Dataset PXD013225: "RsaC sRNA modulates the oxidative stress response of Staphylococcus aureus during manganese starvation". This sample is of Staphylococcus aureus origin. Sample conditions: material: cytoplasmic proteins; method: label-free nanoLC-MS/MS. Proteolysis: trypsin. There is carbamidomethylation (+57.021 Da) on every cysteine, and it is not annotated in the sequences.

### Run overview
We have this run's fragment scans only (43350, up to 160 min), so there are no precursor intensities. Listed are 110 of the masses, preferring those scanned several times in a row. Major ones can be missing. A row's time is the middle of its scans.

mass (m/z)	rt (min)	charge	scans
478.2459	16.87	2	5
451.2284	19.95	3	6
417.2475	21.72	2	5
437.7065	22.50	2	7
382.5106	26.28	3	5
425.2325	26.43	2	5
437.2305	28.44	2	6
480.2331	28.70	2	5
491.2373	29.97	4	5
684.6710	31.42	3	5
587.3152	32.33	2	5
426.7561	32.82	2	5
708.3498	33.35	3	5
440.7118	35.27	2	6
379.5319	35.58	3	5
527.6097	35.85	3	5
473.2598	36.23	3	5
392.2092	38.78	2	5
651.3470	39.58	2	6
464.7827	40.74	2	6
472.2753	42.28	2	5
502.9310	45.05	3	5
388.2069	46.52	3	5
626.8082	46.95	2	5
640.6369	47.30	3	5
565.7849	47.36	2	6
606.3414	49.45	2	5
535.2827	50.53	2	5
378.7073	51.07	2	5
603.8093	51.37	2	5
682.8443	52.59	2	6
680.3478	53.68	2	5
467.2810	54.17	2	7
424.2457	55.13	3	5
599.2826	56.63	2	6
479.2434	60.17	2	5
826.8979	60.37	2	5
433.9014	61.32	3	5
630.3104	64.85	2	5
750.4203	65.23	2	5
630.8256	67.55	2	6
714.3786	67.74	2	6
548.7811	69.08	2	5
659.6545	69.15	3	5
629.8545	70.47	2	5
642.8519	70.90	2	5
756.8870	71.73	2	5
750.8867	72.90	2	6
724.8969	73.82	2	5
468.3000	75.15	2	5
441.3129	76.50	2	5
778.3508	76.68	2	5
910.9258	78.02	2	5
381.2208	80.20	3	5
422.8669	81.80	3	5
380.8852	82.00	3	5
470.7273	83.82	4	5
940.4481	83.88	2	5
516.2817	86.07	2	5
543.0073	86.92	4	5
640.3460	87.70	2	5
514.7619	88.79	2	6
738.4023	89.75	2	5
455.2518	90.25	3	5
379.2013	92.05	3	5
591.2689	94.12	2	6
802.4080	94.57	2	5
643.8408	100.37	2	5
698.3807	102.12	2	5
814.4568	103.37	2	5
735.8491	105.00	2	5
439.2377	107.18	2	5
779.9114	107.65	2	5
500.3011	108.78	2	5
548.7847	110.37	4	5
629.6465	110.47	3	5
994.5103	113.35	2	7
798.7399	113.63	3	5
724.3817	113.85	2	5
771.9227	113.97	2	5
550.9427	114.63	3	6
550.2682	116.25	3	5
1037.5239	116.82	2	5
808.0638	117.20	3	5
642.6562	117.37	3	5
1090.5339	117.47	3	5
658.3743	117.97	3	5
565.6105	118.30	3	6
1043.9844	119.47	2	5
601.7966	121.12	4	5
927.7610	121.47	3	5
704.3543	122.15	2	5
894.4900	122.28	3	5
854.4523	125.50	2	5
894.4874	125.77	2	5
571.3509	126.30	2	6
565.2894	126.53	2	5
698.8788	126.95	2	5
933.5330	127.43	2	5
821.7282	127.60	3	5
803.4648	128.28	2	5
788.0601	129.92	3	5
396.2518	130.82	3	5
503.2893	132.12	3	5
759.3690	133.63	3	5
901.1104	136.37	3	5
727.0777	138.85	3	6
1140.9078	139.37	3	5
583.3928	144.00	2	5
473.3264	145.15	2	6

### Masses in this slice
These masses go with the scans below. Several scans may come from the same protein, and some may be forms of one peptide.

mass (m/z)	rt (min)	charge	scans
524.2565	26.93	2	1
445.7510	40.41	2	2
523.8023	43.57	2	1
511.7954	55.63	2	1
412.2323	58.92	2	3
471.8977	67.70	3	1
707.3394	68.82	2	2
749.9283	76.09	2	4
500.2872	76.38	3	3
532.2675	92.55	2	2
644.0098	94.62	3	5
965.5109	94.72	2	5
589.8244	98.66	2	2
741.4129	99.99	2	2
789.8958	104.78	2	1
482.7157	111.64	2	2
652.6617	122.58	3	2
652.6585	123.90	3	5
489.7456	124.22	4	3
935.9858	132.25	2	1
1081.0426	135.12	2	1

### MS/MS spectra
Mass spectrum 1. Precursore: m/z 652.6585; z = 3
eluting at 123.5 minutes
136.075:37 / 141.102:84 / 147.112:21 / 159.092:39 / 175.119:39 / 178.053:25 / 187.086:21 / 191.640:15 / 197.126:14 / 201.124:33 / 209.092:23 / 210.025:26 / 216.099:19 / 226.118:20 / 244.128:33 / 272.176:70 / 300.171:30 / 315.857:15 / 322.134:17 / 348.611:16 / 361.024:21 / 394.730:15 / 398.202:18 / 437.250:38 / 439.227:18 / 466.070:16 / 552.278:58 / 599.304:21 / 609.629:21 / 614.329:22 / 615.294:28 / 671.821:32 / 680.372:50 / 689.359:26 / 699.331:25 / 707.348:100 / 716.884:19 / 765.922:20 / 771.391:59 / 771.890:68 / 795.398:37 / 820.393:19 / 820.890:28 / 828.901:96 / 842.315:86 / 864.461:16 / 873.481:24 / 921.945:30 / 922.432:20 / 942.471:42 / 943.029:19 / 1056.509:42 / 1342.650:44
Putative IDs:
#1 IWDKATNANFDKDVYR, probability 99%
Source protein: Phosphoribosylaminoimidazole-succinocarboxamide synthase (purC, P65891)
Peak annotations:
136.075	imm Y
159.092	imm W
175.119	y1
216.099	int(TN)
244.128	int(DK)
272.176	a2
300.171	b2
398.202	y6^2
437.250	y3
552.278	y4
614.329	b5
671.821	y11^2
680.372	y5
707.348	y12^2
771.391	y13^2
771.890	y13^2+i
795.398	y6
820.393	y14-NH3^2
820.890	y14-NH3^2+i
828.901	y14^2
921.945	y15^2
942.471	y7
1056.509	y8
1342.650	y11

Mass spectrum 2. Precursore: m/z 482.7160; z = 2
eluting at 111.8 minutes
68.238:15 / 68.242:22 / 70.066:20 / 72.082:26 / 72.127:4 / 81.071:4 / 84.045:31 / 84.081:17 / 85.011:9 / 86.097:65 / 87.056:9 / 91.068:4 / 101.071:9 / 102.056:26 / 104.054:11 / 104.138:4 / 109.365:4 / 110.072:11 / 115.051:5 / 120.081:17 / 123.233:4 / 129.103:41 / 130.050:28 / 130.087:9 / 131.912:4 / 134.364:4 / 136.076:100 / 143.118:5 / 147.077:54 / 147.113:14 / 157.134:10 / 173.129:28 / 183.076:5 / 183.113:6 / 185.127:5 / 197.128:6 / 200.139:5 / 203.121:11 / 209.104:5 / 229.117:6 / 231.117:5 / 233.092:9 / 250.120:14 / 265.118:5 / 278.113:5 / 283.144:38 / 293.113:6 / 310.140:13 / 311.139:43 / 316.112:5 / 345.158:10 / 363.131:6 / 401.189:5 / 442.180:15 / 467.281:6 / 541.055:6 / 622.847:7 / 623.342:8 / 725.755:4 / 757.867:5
Putative IDs:
#1 YFMVNYQ, probability 80%
Source protein: Tyrosine--tRNA ligase (tyrS, Q99TD5), if the peptide is right
Peak annotations:
72.082	imm V
84.045	imm Q-NH3
87.056	imm N
101.071	imm Q
104.054	imm M
120.081	imm F
130.050	y1-NH3
136.076	imm Y
147.077	y1
283.144	a2
293.113	y2-NH3
310.140	y2
311.139	b2
345.158	int(MVN)
442.180	b3

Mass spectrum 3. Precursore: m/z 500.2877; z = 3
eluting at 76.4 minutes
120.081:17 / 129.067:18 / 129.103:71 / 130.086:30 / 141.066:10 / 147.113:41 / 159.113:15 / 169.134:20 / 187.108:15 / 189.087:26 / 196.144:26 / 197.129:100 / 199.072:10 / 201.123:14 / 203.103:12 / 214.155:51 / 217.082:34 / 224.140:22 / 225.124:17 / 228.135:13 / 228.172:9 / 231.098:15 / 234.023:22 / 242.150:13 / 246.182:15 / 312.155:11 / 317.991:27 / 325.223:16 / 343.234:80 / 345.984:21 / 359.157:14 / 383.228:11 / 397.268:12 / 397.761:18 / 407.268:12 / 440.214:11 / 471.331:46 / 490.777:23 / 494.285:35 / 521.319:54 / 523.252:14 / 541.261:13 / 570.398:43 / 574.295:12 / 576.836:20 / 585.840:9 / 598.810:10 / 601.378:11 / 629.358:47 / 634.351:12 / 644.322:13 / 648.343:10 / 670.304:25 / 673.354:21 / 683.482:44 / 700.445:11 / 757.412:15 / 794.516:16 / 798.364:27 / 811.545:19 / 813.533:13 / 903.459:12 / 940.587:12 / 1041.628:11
Putative IDs:
#1 QLSETEQLVKPVK, probability 99%
Source protein: Phosphoribosylaminoimidazole-succinocarboxamide synthase (purC, P65891)
Peak annotations:
129.103	y1-H2O
130.086	y1-NH3
147.113	y1
169.134	int(PV-CO)
189.087	int(SE-CO)
197.129	int(PV)
199.072	int(SE-H2O)
201.123	int(LS)
203.103	int(ET-CO)
214.155	a2
217.082	int(SE)
224.140	b2-H2O
225.124	b2-NH3
228.172	y2-H2O
231.098	int(ET)
242.150	b2
246.182	y2
312.155	b3-NH3
325.223	y3-H2O
343.234	y3
359.157	int(TEQ)
397.761	y7-NH3^2
440.214	b4-H2O
471.331	y4
494.285	p-H2O^3
521.319	y9^2
541.261	b5-H2O
570.398	y5
576.836	y10-H2O^2
585.840	y10^2
629.358	y11^2
670.304	b6-H2O
683.482	y6
794.516	y7-NH3
798.364	b7-H2O
811.545	y7
940.587	y8
1041.628	y9

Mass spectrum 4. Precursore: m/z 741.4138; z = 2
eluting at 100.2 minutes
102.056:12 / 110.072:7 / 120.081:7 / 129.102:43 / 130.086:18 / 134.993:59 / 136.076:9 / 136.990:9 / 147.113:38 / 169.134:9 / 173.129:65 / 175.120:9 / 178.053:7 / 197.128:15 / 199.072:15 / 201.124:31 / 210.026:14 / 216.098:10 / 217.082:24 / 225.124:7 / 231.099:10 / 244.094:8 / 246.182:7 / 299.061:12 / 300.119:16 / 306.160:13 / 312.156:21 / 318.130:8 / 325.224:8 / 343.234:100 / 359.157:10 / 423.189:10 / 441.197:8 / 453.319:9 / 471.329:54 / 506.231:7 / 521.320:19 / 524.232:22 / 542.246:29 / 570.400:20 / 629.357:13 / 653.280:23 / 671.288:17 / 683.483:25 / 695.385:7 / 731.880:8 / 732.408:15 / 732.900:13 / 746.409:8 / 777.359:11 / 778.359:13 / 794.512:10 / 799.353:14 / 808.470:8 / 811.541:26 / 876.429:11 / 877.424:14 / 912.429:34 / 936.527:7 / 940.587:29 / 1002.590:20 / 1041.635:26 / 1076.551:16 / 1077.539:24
Relative to scan 3, this peptide measures about 17.03 Da lighter. Shared peaks include scan 3's y4, y5, y6, y7, y8, y9, y9^2 and y11^2. Moved by the same mass: that scan's b2 to 225.124.
Putative IDs:
#1 (-17.03)-QLSETEQLVKPVK, probability 99%
Source protein: Phosphoribosylaminoimidazole-succinocarboxamide synthase (purC, P65891)
Peak annotations:
102.056	imm E
129.102	y1-H2O
130.086	y1-NH3
147.113	y1
173.129	int(LS-CO)
197.128	a2
199.072	int(SE-H2O)
201.124	int(LS)
217.082	int(SE)
225.124	b2
231.099	int(ET)
246.182	y2
300.119	int(SET-H2O)
312.156	b3
318.130	int(SET)
325.224	y3-H2O
343.234	y3
359.157	int(TEQ)
423.189	b4-H2O
441.197	b4
453.319	y4-H2O
471.329	y4
521.320	y9^2
524.232	b5-H2O
542.246	b5
570.400	y5
629.357	y11^2
653.280	b6-H2O
671.288	b6
683.483	y6
732.408	p-H2O^2
732.900	p-NH3^2
794.512	y7-NH3
799.353	b7
811.541	y7
912.429	b8
940.587	y8
1041.635	y9

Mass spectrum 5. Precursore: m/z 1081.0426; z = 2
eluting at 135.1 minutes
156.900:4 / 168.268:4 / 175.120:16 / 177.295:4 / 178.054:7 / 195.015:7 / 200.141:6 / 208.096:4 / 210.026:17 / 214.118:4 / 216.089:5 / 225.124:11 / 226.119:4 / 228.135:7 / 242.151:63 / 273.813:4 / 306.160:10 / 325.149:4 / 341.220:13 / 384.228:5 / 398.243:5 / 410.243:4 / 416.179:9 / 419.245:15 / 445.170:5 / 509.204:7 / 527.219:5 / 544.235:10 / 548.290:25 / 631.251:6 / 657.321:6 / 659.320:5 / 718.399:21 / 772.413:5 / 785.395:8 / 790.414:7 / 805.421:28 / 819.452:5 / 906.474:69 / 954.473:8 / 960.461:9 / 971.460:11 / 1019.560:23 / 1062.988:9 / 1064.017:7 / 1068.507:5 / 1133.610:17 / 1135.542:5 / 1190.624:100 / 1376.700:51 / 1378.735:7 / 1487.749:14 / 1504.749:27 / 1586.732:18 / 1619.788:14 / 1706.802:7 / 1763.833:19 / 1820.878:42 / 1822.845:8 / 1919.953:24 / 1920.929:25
Putative IDs:
#1 IQVGGSDQWGNITSGIELMR, probability 99%
Source protein: Tyrosine--tRNA ligase (tyrS, Q99TD5)
Peak annotations:
175.120	y1
200.141	int(QV-CO)
214.118	int(VGG)
225.124	b2-NH3
228.135	int(QV)
242.151	b2
306.160	y2
341.220	b3
398.243	b4
419.245	y3
548.290	y4
657.321	b7
718.399	y6
805.421	y7
906.474	y8
960.461	y18^2
971.460	b9
1019.560	y9
1133.610	y10
1190.624	y11
1376.700	y12
1487.749	y13-NH3
1504.749	y13
1619.788	y14
1706.802	y15
1763.833	y16
1820.878	y17
1919.953	y18

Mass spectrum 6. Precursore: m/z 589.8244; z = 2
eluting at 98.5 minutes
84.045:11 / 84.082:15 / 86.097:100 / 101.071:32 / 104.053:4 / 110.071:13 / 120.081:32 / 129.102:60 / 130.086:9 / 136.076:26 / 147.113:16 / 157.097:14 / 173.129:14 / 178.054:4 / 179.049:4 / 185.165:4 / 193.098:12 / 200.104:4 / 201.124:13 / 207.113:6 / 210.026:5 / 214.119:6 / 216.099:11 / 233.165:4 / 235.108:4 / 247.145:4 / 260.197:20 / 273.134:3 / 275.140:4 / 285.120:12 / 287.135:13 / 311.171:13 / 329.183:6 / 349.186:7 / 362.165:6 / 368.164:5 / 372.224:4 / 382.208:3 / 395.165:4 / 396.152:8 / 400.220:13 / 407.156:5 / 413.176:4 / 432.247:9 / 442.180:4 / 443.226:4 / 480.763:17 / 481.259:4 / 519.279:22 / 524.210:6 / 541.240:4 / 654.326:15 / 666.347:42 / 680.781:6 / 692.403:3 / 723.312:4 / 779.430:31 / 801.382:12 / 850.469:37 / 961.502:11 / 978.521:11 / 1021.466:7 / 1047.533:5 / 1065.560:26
Putative IDs:
#1 ISQALFSGDLK, probability 99%
Source protein: Tyrosine--tRNA ligase (tyrS, Q99TD5)
Peak annotations:
84.045	imm Q-NH3
84.082	imm K-NH3
86.097	imm L/I
101.071	imm Q
120.081	imm F
129.102	y1-H2O
130.086	y1-NH3
147.113	y1
173.129	a2
200.104	int(QA)
201.124	b2
207.113	int(FS-CO)
216.099	int(SQ)
235.108	int(FS)
260.197	y2
287.135	int(SQA)
311.171	b3-H2O
329.183	b3
372.224	a4
382.208	b4-H2O
400.220	b4
407.156	int(FSGD)
432.247	y4
480.763	y9-H2O^2
481.259	y9-NH3^2
519.279	y5
666.347	y6
779.430	y7
850.469	y8
961.502	y9-NH3
978.521	y9
1065.560	y10

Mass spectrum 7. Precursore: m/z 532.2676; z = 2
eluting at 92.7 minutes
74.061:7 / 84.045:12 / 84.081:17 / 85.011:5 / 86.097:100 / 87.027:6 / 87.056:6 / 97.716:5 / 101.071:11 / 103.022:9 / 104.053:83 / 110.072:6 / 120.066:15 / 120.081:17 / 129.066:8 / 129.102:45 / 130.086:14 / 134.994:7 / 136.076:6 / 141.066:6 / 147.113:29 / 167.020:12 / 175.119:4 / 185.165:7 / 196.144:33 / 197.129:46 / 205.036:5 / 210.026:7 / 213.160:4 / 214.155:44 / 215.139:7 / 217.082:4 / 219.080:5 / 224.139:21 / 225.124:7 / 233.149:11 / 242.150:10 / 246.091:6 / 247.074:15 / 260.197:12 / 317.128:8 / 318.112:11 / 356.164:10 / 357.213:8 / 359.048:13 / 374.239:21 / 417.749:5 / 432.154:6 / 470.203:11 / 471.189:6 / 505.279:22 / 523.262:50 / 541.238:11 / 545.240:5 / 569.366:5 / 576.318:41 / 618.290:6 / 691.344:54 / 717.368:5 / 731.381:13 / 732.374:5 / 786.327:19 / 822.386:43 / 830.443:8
Putative IDs:
#1 QLMDAMNLK, probability 99%
Source protein: Phosphoribosylaminoimidazole-succinocarboxamide synthase (purC, P65891)
Peak annotations:
84.045	imm Q-NH3
84.081	imm K-NH3
86.097	imm L/I
87.056	imm N
101.071	a1
104.053	imm M
129.102	y1-H2O
130.086	y1-NH3
147.113	y1
214.155	a2
219.080	int(MD-CO)
224.139	b2-H2O
225.124	b2-NH3
242.150	b2
246.091	int(MN)
247.074	int(MD)
260.197	y2
317.128	int(AMN)
318.112	int(MDA)
356.164	b3-NH3
357.213	y3-NH3
374.239	y3
432.154	int(DAMN)
470.203	b4-H2O
471.189	b4-NH3
505.279	y4
523.262	p-H2O^2
576.318	y5
691.344	y6
786.327	b7-H2O
822.386	y7

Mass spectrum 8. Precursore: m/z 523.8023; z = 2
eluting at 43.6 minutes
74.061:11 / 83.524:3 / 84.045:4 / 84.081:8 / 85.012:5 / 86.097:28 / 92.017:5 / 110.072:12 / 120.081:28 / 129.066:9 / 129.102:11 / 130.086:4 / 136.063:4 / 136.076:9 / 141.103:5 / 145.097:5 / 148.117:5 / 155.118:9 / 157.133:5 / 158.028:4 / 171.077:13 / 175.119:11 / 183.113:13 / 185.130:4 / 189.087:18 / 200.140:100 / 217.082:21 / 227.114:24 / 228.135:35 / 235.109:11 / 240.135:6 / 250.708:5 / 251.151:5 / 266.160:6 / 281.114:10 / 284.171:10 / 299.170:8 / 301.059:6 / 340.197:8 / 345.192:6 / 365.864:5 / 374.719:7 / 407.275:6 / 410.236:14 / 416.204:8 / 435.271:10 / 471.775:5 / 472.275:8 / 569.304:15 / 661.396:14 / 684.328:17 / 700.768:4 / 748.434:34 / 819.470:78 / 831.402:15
Putative IDs:
#1 NIASGSITKR, probability 90%
Source protein: Phosphoribosylaminoimidazole-succinocarboxamide synthase (purC, P65891)
Peak annotations:
74.061	imm T
84.081	imm K-NH3
86.097	imm L/I
157.133	int(IA-CO)
175.119	y1
185.130	int(IA)
200.140	a2
228.135	b2
299.170	b3
374.719	y7^2
410.236	y8^2
661.396	y6
748.434	y7
819.470	y8

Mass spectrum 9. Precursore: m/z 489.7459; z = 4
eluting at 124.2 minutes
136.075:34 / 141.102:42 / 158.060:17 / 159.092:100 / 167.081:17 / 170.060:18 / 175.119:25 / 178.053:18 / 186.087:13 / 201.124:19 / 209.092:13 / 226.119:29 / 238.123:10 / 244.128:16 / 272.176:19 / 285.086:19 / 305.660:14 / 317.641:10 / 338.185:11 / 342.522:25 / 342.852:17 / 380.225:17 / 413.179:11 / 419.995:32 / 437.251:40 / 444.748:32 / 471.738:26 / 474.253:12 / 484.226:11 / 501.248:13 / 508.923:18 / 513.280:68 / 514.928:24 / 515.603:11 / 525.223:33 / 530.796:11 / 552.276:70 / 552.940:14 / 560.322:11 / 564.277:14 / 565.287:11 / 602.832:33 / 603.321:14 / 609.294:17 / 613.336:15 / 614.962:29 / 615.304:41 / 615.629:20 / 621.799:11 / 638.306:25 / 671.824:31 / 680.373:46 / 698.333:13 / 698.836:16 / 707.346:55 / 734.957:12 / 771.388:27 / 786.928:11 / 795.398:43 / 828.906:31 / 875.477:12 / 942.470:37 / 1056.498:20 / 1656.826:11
The same neutral mass as scan 1, in a different charge state. Shared peaks include scan 1's y5, y6, y7, y8, y11^2, y12^2, y13^2 and y14^2.
Putative IDs:
#1 IWDKATNANFDKDVYR, probability 99%
Source protein: Phosphoribosylaminoimidazole-succinocarboxamide synthase (purC, P65891)
Peak annotations:
136.075	imm Y
159.092	imm W
175.119	y1
186.087	int(NA)
244.128	int(DK)
272.176	a2
338.185	y2
437.251	y3
471.738	y7^2
501.248	int(WDKA)
552.276	y4
552.940	y14^3
564.277	y9^2
614.962	y15^3
671.824	y11^2
680.373	y5
698.333	y12-H2O^2
698.836	y12-NH3^2
707.346	y12^2
771.388	y13^2
795.398	y6
828.906	y14^2
942.470	y7
1056.498	y8
1656.826	y14

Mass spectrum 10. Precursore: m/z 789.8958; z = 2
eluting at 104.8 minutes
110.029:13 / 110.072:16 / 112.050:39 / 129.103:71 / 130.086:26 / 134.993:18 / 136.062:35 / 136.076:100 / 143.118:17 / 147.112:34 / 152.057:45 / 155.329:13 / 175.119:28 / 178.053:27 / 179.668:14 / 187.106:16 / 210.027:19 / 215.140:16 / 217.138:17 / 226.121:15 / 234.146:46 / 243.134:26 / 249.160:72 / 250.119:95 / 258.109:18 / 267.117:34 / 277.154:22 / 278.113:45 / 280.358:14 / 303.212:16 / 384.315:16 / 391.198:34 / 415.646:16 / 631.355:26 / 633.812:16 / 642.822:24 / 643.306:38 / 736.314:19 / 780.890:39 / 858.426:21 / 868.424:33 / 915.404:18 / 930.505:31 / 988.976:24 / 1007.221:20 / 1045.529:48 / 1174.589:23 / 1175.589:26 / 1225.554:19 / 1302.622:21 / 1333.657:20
Putative IDs:
#1 YLQEN(+0.98)GIESHFIK, probability 99%
Source protein: Phosphoribosylaminoimidazole-succinocarboxamide synthase (purC, P65891)
Peak annotations:
110.072	imm H
129.103	y1-H2O
130.086	y1-NH3
136.076	imm Y
147.112	y1
249.160	a2
277.154	b2
631.355	y5
643.306	y11-NH3^2
780.890	p-H2O^2
930.505	y8
1045.529	y9
1302.622	y11

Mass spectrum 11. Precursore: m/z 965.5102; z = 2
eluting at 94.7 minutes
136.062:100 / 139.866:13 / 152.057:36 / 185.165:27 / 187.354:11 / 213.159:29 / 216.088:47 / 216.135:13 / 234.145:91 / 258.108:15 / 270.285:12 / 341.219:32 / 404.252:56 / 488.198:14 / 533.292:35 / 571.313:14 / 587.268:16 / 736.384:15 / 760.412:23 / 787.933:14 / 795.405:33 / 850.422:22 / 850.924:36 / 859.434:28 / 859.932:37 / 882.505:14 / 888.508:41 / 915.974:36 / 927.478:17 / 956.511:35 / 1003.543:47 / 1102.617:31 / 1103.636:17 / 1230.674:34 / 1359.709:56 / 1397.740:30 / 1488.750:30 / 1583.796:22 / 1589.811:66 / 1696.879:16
Putative IDs:
#1 VLQTEEQVDKNIEGISK, probability 99%
Source protein: Tyrosine--tRNA ligase (tyrS, Q99TD5)
Peak annotations:
185.165	a2
213.159	b2
216.135	y2-H2O
234.145	y2
258.108	int(EQ)
341.219	b3
404.252	y4
488.198	int(QTEE)
533.292	y5
571.313	b5
760.412	y7
795.405	y14^2
850.422	y15-H2O^2
850.924	y15-NH3^2
859.434	y15^2
859.932	y15^2+i
888.508	y8
915.974	y16^2
927.478	b8
956.511	p-H2O^2
1003.543	y9
1102.617	y10
1230.674	y11
1359.709	y12
1397.740	b12
1488.750	y13
1583.796	b14
1589.811	y14
1696.879	b15

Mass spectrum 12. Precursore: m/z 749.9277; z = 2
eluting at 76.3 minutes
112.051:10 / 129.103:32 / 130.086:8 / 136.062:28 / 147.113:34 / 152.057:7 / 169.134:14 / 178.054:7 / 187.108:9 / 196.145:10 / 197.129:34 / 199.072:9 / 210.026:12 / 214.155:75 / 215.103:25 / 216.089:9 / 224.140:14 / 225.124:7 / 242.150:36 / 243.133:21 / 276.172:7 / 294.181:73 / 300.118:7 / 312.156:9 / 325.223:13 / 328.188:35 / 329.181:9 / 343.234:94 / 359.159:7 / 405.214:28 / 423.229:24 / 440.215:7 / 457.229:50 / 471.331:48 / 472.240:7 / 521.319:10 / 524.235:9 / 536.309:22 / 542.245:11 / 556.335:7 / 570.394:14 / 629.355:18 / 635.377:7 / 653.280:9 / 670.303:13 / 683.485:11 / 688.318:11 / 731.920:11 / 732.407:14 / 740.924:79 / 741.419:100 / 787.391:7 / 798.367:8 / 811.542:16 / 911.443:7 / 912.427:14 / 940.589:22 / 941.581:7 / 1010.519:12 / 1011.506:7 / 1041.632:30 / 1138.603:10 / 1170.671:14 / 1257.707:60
The same neutral mass as scan 3, at another charge and at about the same time. Recurring here: scan 3's y4, y5, y6, y7, y8, y9, y9^2 and y11^2.
Putative IDs:
#1 QLSETEQLVKPVK, probability 99%
Source protein: Phosphoribosylaminoimidazole-succinocarboxamide synthase (purC, P65891)
Peak annotations:
129.103	y1-H2O
130.086	y1-NH3
147.113	y1
169.134	int(PV-CO)
197.129	int(PV)
214.155	a2
224.140	b2-H2O
225.124	b2-NH3
242.150	b2
312.156	b3-NH3
325.223	y3-H2O
329.181	b3
343.234	y3
359.159	int(TEQ)
440.215	b4-H2O
471.331	y4
472.240	int(TEQL)
521.319	y9^2
542.245	b5-NH3
570.394	y5
629.355	y11^2
670.303	b6-H2O
683.485	y6
688.318	b6
740.924	p-H2O^2
741.419	p-NH3^2
798.367	b7-H2O
811.542	y7
911.443	b8-H2O
912.427	b8-NH3
940.589	y8
1010.519	b9-H2O
1011.506	b9-NH3
1041.632	y9
1138.603	b10-H2O
1170.671	y10
1257.707	y11

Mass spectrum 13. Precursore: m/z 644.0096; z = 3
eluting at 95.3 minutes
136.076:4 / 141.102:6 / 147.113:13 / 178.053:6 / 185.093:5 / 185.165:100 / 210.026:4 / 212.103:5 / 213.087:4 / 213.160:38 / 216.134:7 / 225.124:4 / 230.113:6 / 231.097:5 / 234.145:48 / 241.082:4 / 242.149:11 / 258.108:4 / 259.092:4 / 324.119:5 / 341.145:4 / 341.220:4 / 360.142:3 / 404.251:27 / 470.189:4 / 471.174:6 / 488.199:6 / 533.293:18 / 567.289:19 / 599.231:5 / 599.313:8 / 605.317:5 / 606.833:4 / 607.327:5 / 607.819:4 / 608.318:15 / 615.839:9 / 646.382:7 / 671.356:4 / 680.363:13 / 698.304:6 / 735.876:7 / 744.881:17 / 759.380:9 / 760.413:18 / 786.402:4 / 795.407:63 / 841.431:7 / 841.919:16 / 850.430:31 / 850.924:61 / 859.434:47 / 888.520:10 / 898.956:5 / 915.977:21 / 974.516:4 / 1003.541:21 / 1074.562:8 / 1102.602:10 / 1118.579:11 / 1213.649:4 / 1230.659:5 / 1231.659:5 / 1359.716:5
The same neutral mass as scan 11, in a different charge state. Recurring here: that scan's y8, y9, y10, y11, y12, y14^2, y15^2 and y16^2.
Putative IDs:
#1 VLQTEEQVDKNIEGISK, probability 99%
Source protein: Tyrosine--tRNA ligase (tyrS, Q99TD5)
Peak annotations:
147.113	y1
185.165	a2
212.103	int(QT-H2O)
213.087	int(TE-H2O)
213.160	b2
216.134	y2-H2O
230.113	int(QT)
231.097	int(TE)
234.145	y2
241.082	int(EE-H2O)
242.149	int(LQ)
258.108	int(EQ)
259.092	int(EE)
341.220	b3
360.142	int(TEE)
404.251	y4
488.199	int(QTEE)
533.293	y5
606.833	y11-H2O^2
607.327	y11-NH3^2
615.839	y11^2
646.382	y6
671.356	y12-H2O^2
680.363	y12^2
735.876	y13-H2O^2
744.881	y13^2
760.413	y7
786.402	y14-H2O^2
795.407	y14^2
850.430	y15-H2O^2
850.924	y15-NH3^2
859.434	y15^2
888.520	y8
915.977	y16^2
1003.541	y9
1102.602	y10
1213.649	y11-NH3
1230.659	y11
1231.659	y11+i
1359.716	y12

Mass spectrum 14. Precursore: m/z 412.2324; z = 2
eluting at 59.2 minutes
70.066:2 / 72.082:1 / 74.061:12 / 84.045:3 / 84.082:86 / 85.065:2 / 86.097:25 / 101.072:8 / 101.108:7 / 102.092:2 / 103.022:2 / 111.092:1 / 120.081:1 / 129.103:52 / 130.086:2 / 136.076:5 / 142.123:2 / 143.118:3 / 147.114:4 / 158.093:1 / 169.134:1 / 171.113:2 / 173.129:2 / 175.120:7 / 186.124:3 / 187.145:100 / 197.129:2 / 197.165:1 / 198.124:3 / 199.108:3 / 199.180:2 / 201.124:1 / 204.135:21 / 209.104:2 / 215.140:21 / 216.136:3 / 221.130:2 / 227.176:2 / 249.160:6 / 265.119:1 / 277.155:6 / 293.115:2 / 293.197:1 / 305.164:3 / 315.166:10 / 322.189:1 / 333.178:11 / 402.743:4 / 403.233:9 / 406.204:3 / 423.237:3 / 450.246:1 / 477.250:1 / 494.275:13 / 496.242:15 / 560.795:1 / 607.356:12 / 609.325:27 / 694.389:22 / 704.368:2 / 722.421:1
Putative IDs:
#1 TLLYEGK, probability 99%
Source protein: Phosphoribosylaminoimidazole-succinocarboxamide synthase (purC, P65891)
Peak annotations:
74.061	a1
84.045	imm E-H2O
84.082	imm K-NH3
86.097	imm L/I
101.108	imm K
129.103	y1-H2O
130.086	y1-NH3
136.076	imm Y
147.114	y1
186.124	y2-H2O
187.145	a2
197.129	b2-H2O
199.180	int(LL-CO)
204.135	y2
215.140	b2
227.176	int(LL)
249.160	int(LY-CO)
265.119	int(YE-CO)
277.155	int(LY)
293.115	int(YE)
305.164	y5^2
315.166	y3-H2O
333.178	y3
496.242	y4
609.325	y5
Likely interfering peptide: KSIATFR/2 at m/z 411.75, with y1 175.120, b2 216.136, y2 322.189, y3 423.237, y4 494.275, y5 607.356, y6 694.389

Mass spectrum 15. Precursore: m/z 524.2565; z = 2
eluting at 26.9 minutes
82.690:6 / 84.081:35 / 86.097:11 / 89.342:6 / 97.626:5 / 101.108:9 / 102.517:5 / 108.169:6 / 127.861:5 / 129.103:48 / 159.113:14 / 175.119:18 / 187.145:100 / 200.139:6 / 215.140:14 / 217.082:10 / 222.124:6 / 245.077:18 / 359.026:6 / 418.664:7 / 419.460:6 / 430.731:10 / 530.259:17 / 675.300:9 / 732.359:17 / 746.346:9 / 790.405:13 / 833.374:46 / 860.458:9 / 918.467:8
Putative IDs:
#1 TISAQENER, probability 85%
Source protein: Oxygen sensor histidine kinase NreB (nreB, Q931F6)
Peak annotations:
86.097	imm L/I
175.119	y1
187.145	a2
215.140	b2
675.300	y5
746.346	y6
833.374	y7

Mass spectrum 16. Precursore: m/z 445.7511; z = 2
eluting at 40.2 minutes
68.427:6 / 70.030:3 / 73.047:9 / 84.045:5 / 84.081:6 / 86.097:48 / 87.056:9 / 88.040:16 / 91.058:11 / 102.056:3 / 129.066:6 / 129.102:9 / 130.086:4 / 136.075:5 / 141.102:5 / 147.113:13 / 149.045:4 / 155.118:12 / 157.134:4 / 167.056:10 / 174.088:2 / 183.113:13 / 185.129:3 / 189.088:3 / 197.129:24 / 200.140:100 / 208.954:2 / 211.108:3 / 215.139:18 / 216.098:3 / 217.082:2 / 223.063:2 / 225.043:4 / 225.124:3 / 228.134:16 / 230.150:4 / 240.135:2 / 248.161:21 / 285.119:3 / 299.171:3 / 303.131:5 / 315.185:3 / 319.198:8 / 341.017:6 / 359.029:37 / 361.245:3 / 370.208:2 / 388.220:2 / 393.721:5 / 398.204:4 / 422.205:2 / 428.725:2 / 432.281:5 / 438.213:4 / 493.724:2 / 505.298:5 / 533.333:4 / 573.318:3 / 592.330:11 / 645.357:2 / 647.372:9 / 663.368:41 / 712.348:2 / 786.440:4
Compared with scan 8, the neutral mass is about 156.10 Da lighter. Recurring here: scan 8's b2 and b3. Shifted by that mass: that scan's y6 to 505.298 (y5 here), y7 to 592.330 (y6 here), y8 to 663.368 (y7 here).
Putative IDs:
#1 NIASGSITK, probability 99%
Source protein: Phosphoribosylaminoimidazole-succinocarboxamide synthase (purC, P65891)
Peak annotations:
84.081	imm K-NH3
86.097	imm L/I
87.056	a1
129.102	y1-H2O
130.086	y1-NH3
147.113	y1
157.134	int(IA-CO)
185.129	int(IA)
197.129	int(IT-H2O)
200.140	a2
211.108	b2-NH3
215.139	int(IT)
216.098	int(ASG)
228.134	b2
230.150	y2-H2O
248.161	y2
299.171	b3
303.131	int(ASGS)
361.245	y3
505.298	y5
592.330	y6
645.357	y7-H2O
663.368	y7
Likely interfering peptide: EINTLATK/2 at m/z 445.25, with y3 319.198, y4 432.281, y5 533.333, y6 647.372

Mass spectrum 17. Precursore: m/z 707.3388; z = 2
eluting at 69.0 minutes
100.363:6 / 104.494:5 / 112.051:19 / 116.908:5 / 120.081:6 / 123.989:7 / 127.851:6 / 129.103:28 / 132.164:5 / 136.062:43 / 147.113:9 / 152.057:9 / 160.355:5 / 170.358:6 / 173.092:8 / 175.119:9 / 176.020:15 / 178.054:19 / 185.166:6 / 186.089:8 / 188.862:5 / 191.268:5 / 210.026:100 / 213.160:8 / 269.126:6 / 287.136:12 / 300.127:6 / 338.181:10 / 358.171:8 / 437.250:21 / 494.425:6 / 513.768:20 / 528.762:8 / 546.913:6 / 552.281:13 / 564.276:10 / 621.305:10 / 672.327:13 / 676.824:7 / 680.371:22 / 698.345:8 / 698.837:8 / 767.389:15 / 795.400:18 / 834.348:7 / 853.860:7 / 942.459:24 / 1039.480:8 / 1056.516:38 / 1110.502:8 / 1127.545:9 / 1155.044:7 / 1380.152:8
Relative to scan 1, this peptide measures about 542.29 Da lighter. Recurring here: scan 1's y1, y3, y4, y5, y6, y7 and y8.
Putative IDs:
#1 ATNANFDKDVYR, probability 99%
Source protein: Phosphoribosylaminoimidazole-succinocarboxamide synthase (purC, P65891)
Peak annotations:
120.081	imm F
173.092	b2
175.119	y1
269.126	b3-H2O
287.136	b3
338.181	y2
358.171	b4
437.250	y3
528.762	y8^2
552.281	y4
564.276	y9^2
621.305	y10^2
680.371	y5
698.345	p-H2O^2
698.837	p-NH3^2
795.400	y6
942.459	y7
1039.480	y8-NH3
1056.516	y8
1127.545	y9

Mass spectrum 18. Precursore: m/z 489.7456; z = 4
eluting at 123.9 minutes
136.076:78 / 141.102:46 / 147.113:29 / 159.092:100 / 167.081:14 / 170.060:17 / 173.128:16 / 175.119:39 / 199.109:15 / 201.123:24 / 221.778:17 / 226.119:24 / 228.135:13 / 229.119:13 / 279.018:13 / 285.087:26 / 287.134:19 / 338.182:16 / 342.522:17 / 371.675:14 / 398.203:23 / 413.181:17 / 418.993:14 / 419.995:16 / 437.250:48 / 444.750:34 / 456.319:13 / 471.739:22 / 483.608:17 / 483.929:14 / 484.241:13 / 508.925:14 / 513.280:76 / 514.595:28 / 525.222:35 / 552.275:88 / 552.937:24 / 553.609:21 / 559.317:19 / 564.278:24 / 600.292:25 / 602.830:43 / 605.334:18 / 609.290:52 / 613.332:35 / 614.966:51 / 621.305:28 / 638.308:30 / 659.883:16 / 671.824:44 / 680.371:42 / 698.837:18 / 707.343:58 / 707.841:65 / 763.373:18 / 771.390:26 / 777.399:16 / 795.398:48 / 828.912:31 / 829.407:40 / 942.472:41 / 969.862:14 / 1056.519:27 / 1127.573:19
The same neutral mass as scan 1, in a different charge state and at about the same time. Recurring here: that scan's y6, y6^2, y7, y8, y11^2, y12^2, y13^2 and y14^2.
Putative IDs:
#1 IWDKATNANFDKDVYR, probability 99%
Source protein: Phosphoribosylaminoimidazole-succinocarboxamide synthase (purC, P65891)
Peak annotations:
136.076	imm Y
159.092	imm W
175.119	y1
287.134	int(ATN)
338.182	y2
398.203	y6^2
437.250	y3
471.739	y7^2
514.595	y13^3
552.275	y4
552.937	y14^3
564.278	y9^2
614.966	y15^3
621.305	y10^2
671.824	y11^2
680.371	y5
698.837	y12-NH3^2
707.343	y12^2
707.841	y12^2+i
771.390	y13^2
777.399	y6-H2O
795.398	y6
828.912	y14^2
829.407	b7
942.472	y7
1056.519	y8

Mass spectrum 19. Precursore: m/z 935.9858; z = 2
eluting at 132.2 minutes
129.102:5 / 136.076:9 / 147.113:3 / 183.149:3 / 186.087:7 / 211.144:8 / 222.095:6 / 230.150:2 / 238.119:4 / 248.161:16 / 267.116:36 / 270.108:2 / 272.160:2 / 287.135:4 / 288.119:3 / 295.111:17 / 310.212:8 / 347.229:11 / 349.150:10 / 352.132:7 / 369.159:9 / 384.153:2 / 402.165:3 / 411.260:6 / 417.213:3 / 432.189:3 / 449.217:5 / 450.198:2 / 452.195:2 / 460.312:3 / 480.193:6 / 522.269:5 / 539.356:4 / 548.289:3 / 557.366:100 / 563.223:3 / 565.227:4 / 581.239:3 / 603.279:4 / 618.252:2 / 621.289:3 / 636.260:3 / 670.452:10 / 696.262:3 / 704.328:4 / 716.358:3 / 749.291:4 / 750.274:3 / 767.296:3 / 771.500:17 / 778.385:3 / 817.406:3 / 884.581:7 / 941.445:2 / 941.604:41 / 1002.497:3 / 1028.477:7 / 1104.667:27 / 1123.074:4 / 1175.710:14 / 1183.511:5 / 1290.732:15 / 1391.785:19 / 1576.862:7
Putative IDs:
#1 MYGQTDAYGLTIPLVTK, probability 99%
Source protein: Tyrosine--tRNA ligase (tyrS, Q99TD5)
Peak annotations:
129.102	y1-H2O
136.076	imm Y
147.113	y1
183.149	int(IP-CO)
186.087	int(GQ)
211.144	int(IP)
230.150	y2-H2O
248.161	y2
267.116	a2
270.108	int(TDA-H2O)
272.160	int(GLT)
287.135	int(GQT)
288.119	int(TDA)
295.111	b2
310.212	int(PLV)
347.229	y3
349.150	int(YGQ)
352.132	b3
402.165	int(GQTD)
411.260	int(PLVT)
450.198	int(YGQT)
452.195	a4
460.312	y4
480.193	b4
539.356	y5-H2O
557.366	y5
563.223	b5-H2O
581.239	b5
670.452	y6
696.262	b6
749.291	b7-H2O
750.274	b7-NH3
767.296	b7
771.500	y7
884.581	y8
941.604	y9
1104.667	y10
1175.710	y11
1183.511	b11-H2O
1290.732	y12
1391.785	y13
1576.862	y15

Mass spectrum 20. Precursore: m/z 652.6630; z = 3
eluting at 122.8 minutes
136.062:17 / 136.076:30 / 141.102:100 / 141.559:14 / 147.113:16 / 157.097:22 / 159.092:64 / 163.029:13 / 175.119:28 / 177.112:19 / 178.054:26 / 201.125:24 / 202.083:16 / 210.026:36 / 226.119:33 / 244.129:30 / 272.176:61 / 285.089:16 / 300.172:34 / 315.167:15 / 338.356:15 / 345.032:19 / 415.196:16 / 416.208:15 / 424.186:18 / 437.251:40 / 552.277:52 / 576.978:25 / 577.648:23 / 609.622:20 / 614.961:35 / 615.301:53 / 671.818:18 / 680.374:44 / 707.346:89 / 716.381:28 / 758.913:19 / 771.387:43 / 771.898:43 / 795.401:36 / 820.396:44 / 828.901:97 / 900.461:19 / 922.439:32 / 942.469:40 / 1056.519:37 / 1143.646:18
Same neutral mass as scan 9, at another charge. The peaks in common include scan 9's y6, y7, y8, y11^2, y12^2, y13^2, y14^2 and y15^3.
Putative IDs:
#1 IWDKATNANFDKDVYR, probability 90%
Source protein: Phosphoribosylaminoimidazole-succinocarboxamide synthase (purC, P65891)
Peak annotations:
136.076	imm Y
159.092	imm W
175.119	y1
244.129	int(DK)
272.176	a2
300.172	b2
315.167	int(DKA)
415.196	b3
437.251	y3
552.277	y4
614.961	y15^3
615.301	y15^3+i
671.818	y11^2
680.374	y5
707.346	y12^2
771.387	y13^2
795.401	y6
820.396	y14-NH3^2
828.901	y14^2
900.461	b8
942.469	y7
1056.519	y8

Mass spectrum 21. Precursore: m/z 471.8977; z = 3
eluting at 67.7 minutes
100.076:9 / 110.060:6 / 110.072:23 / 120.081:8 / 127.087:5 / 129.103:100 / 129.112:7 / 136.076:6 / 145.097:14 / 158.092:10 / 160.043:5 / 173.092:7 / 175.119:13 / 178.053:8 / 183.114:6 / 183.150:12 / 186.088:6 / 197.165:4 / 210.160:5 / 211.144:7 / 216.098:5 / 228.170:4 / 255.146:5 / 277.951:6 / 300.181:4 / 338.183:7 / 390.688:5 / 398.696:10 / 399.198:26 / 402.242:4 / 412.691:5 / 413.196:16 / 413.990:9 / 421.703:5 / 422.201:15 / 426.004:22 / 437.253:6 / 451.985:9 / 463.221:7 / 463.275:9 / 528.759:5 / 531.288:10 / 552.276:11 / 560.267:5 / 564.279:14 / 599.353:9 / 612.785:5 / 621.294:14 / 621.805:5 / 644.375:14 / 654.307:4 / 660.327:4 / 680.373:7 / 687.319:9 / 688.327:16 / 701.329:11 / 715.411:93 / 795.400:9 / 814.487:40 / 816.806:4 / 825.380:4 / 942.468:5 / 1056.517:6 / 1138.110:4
Same neutral mass as scan 17, in a different charge state. Recurring here: scan 17's y4, y5, y6, y7, y8, y8^2, y9^2 and y10^2.
Putative IDs:
#1 ATNANFDKDVYR, probability 99%
Source protein: Phosphoribosylaminoimidazole-succinocarboxamide synthase (purC, P65891)
Peak annotations:
120.081	imm F
129.112	imm R
136.076	imm Y
145.097	a2
158.092	y1-NH3
173.092	b2
175.119	y1
338.183	y2
437.253	y3
463.221	y7-NH3^2
528.759	y8^2
552.276	y4
564.279	y9^2
612.785	y10-NH3^2
621.294	y10^2
680.373	y5
795.400	y6
942.468	y7
1056.517	y8

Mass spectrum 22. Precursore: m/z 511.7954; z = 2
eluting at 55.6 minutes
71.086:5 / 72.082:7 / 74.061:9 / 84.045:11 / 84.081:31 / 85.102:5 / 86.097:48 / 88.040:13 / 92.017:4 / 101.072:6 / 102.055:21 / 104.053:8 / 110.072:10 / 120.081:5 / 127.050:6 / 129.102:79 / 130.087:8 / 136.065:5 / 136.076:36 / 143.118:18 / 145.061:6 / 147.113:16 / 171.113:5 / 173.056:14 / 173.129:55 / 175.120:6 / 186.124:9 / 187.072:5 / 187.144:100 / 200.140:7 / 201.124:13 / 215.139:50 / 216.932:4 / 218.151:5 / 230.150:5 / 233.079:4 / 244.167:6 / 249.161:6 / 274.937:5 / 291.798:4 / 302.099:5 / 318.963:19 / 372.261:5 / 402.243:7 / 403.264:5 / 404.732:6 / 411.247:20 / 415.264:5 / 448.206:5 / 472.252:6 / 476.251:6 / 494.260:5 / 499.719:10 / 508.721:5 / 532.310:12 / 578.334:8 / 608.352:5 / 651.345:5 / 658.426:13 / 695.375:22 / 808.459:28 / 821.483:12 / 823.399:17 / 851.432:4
Against scan 14, the neutral mass is about 199.13 Da heavier. The peaks in common include scan 14's b2 and y1. Shifted by that mass, divided by the ion's charge: scan 14's y2 to 403.264 (y4 here), y3 to 532.310 (y5 here), y4 to 695.375 (y6 here), y5 to 808.459 (y7 here), y5^2 to 404.732 (y7^2 here).
Putative IDs:
#1 TLLYEGKAK, probability 90%
Source protein: Phosphoribosylaminoimidazole-succinocarboxamide synthase (purC, P65891)
Peak annotations:
74.061	a1
84.045	imm E-H2O
84.081	imm K-NH3
86.097	imm L/I
102.055	imm E
129.102	y1-H2O
130.087	y1-NH3
136.076	imm Y
147.113	y1
186.124	int(GK)
187.072	int(EG)
187.144	a2
200.140	y2-H2O
201.124	y2-NH3
215.139	b2
218.151	y2
403.264	y4
404.732	y7^2
532.310	y5
695.375	y6
808.459	y7

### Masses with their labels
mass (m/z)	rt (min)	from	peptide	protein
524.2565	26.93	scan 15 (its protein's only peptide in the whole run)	TISAQENER	nreB (rests on one peptide)
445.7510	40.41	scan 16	NIASGSITK	purC
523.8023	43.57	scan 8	NIASGSITKR	purC
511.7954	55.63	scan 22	TLLYEGKAK	purC
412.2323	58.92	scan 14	TLLYEGK	purC
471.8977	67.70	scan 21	ATNANFDKDVYR	purC
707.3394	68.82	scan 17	ATNANFDKDVYR	purC
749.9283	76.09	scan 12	QLSETEQLVKPVK	purC
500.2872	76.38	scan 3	QLSETEQLVKPVK	purC
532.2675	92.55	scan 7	QLMDAMNLK	purC
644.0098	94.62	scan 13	VLQTEEQVDKNIEGISK	tyrS
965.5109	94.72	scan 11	VLQTEEQVDKNIEGISK	tyrS
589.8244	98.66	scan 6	ISQALFSGDLK	tyrS
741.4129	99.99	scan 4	(-17.03)-QLSETEQLVKPVK	purC
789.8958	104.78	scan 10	YLQEN(+0.98)GIESHFIK	purC
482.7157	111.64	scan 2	YFMVNYQ (uncertain)	tyrS, if the peptide is right
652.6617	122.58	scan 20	IWDKATNANFDKDVYR	purC
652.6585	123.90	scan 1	IWDKATNANFDKDVYR	purC
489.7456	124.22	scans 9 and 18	IWDKATNANFDKDVYR	purC
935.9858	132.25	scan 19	MYGQTDAYGLTIPLVTK	tyrS
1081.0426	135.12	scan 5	IQVGGSDQWGNITSGIELMR	tyrS

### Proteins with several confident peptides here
- Scans 1, 3, 4, 7, 8, 9, 10, 12, 14, 16, 17, 18, 20, 21 and 22: 9 peptides of Phosphoribosylaminoimidazole-succinocarboxamide synthase (purC, P65891). These scans cover residues 2-10, 57-82, 92-101, 161-169 and 198-213 of its 234 residues.
- Scans 5, 6, 11, 13 and 19: 4 peptides of Tyrosine--tRNA ligase (tyrS, Q99TD5). These scans cover residues 89-105, 189-208, 210-226 and 319-329 of its 420 residues. Scan 2 may belong here too.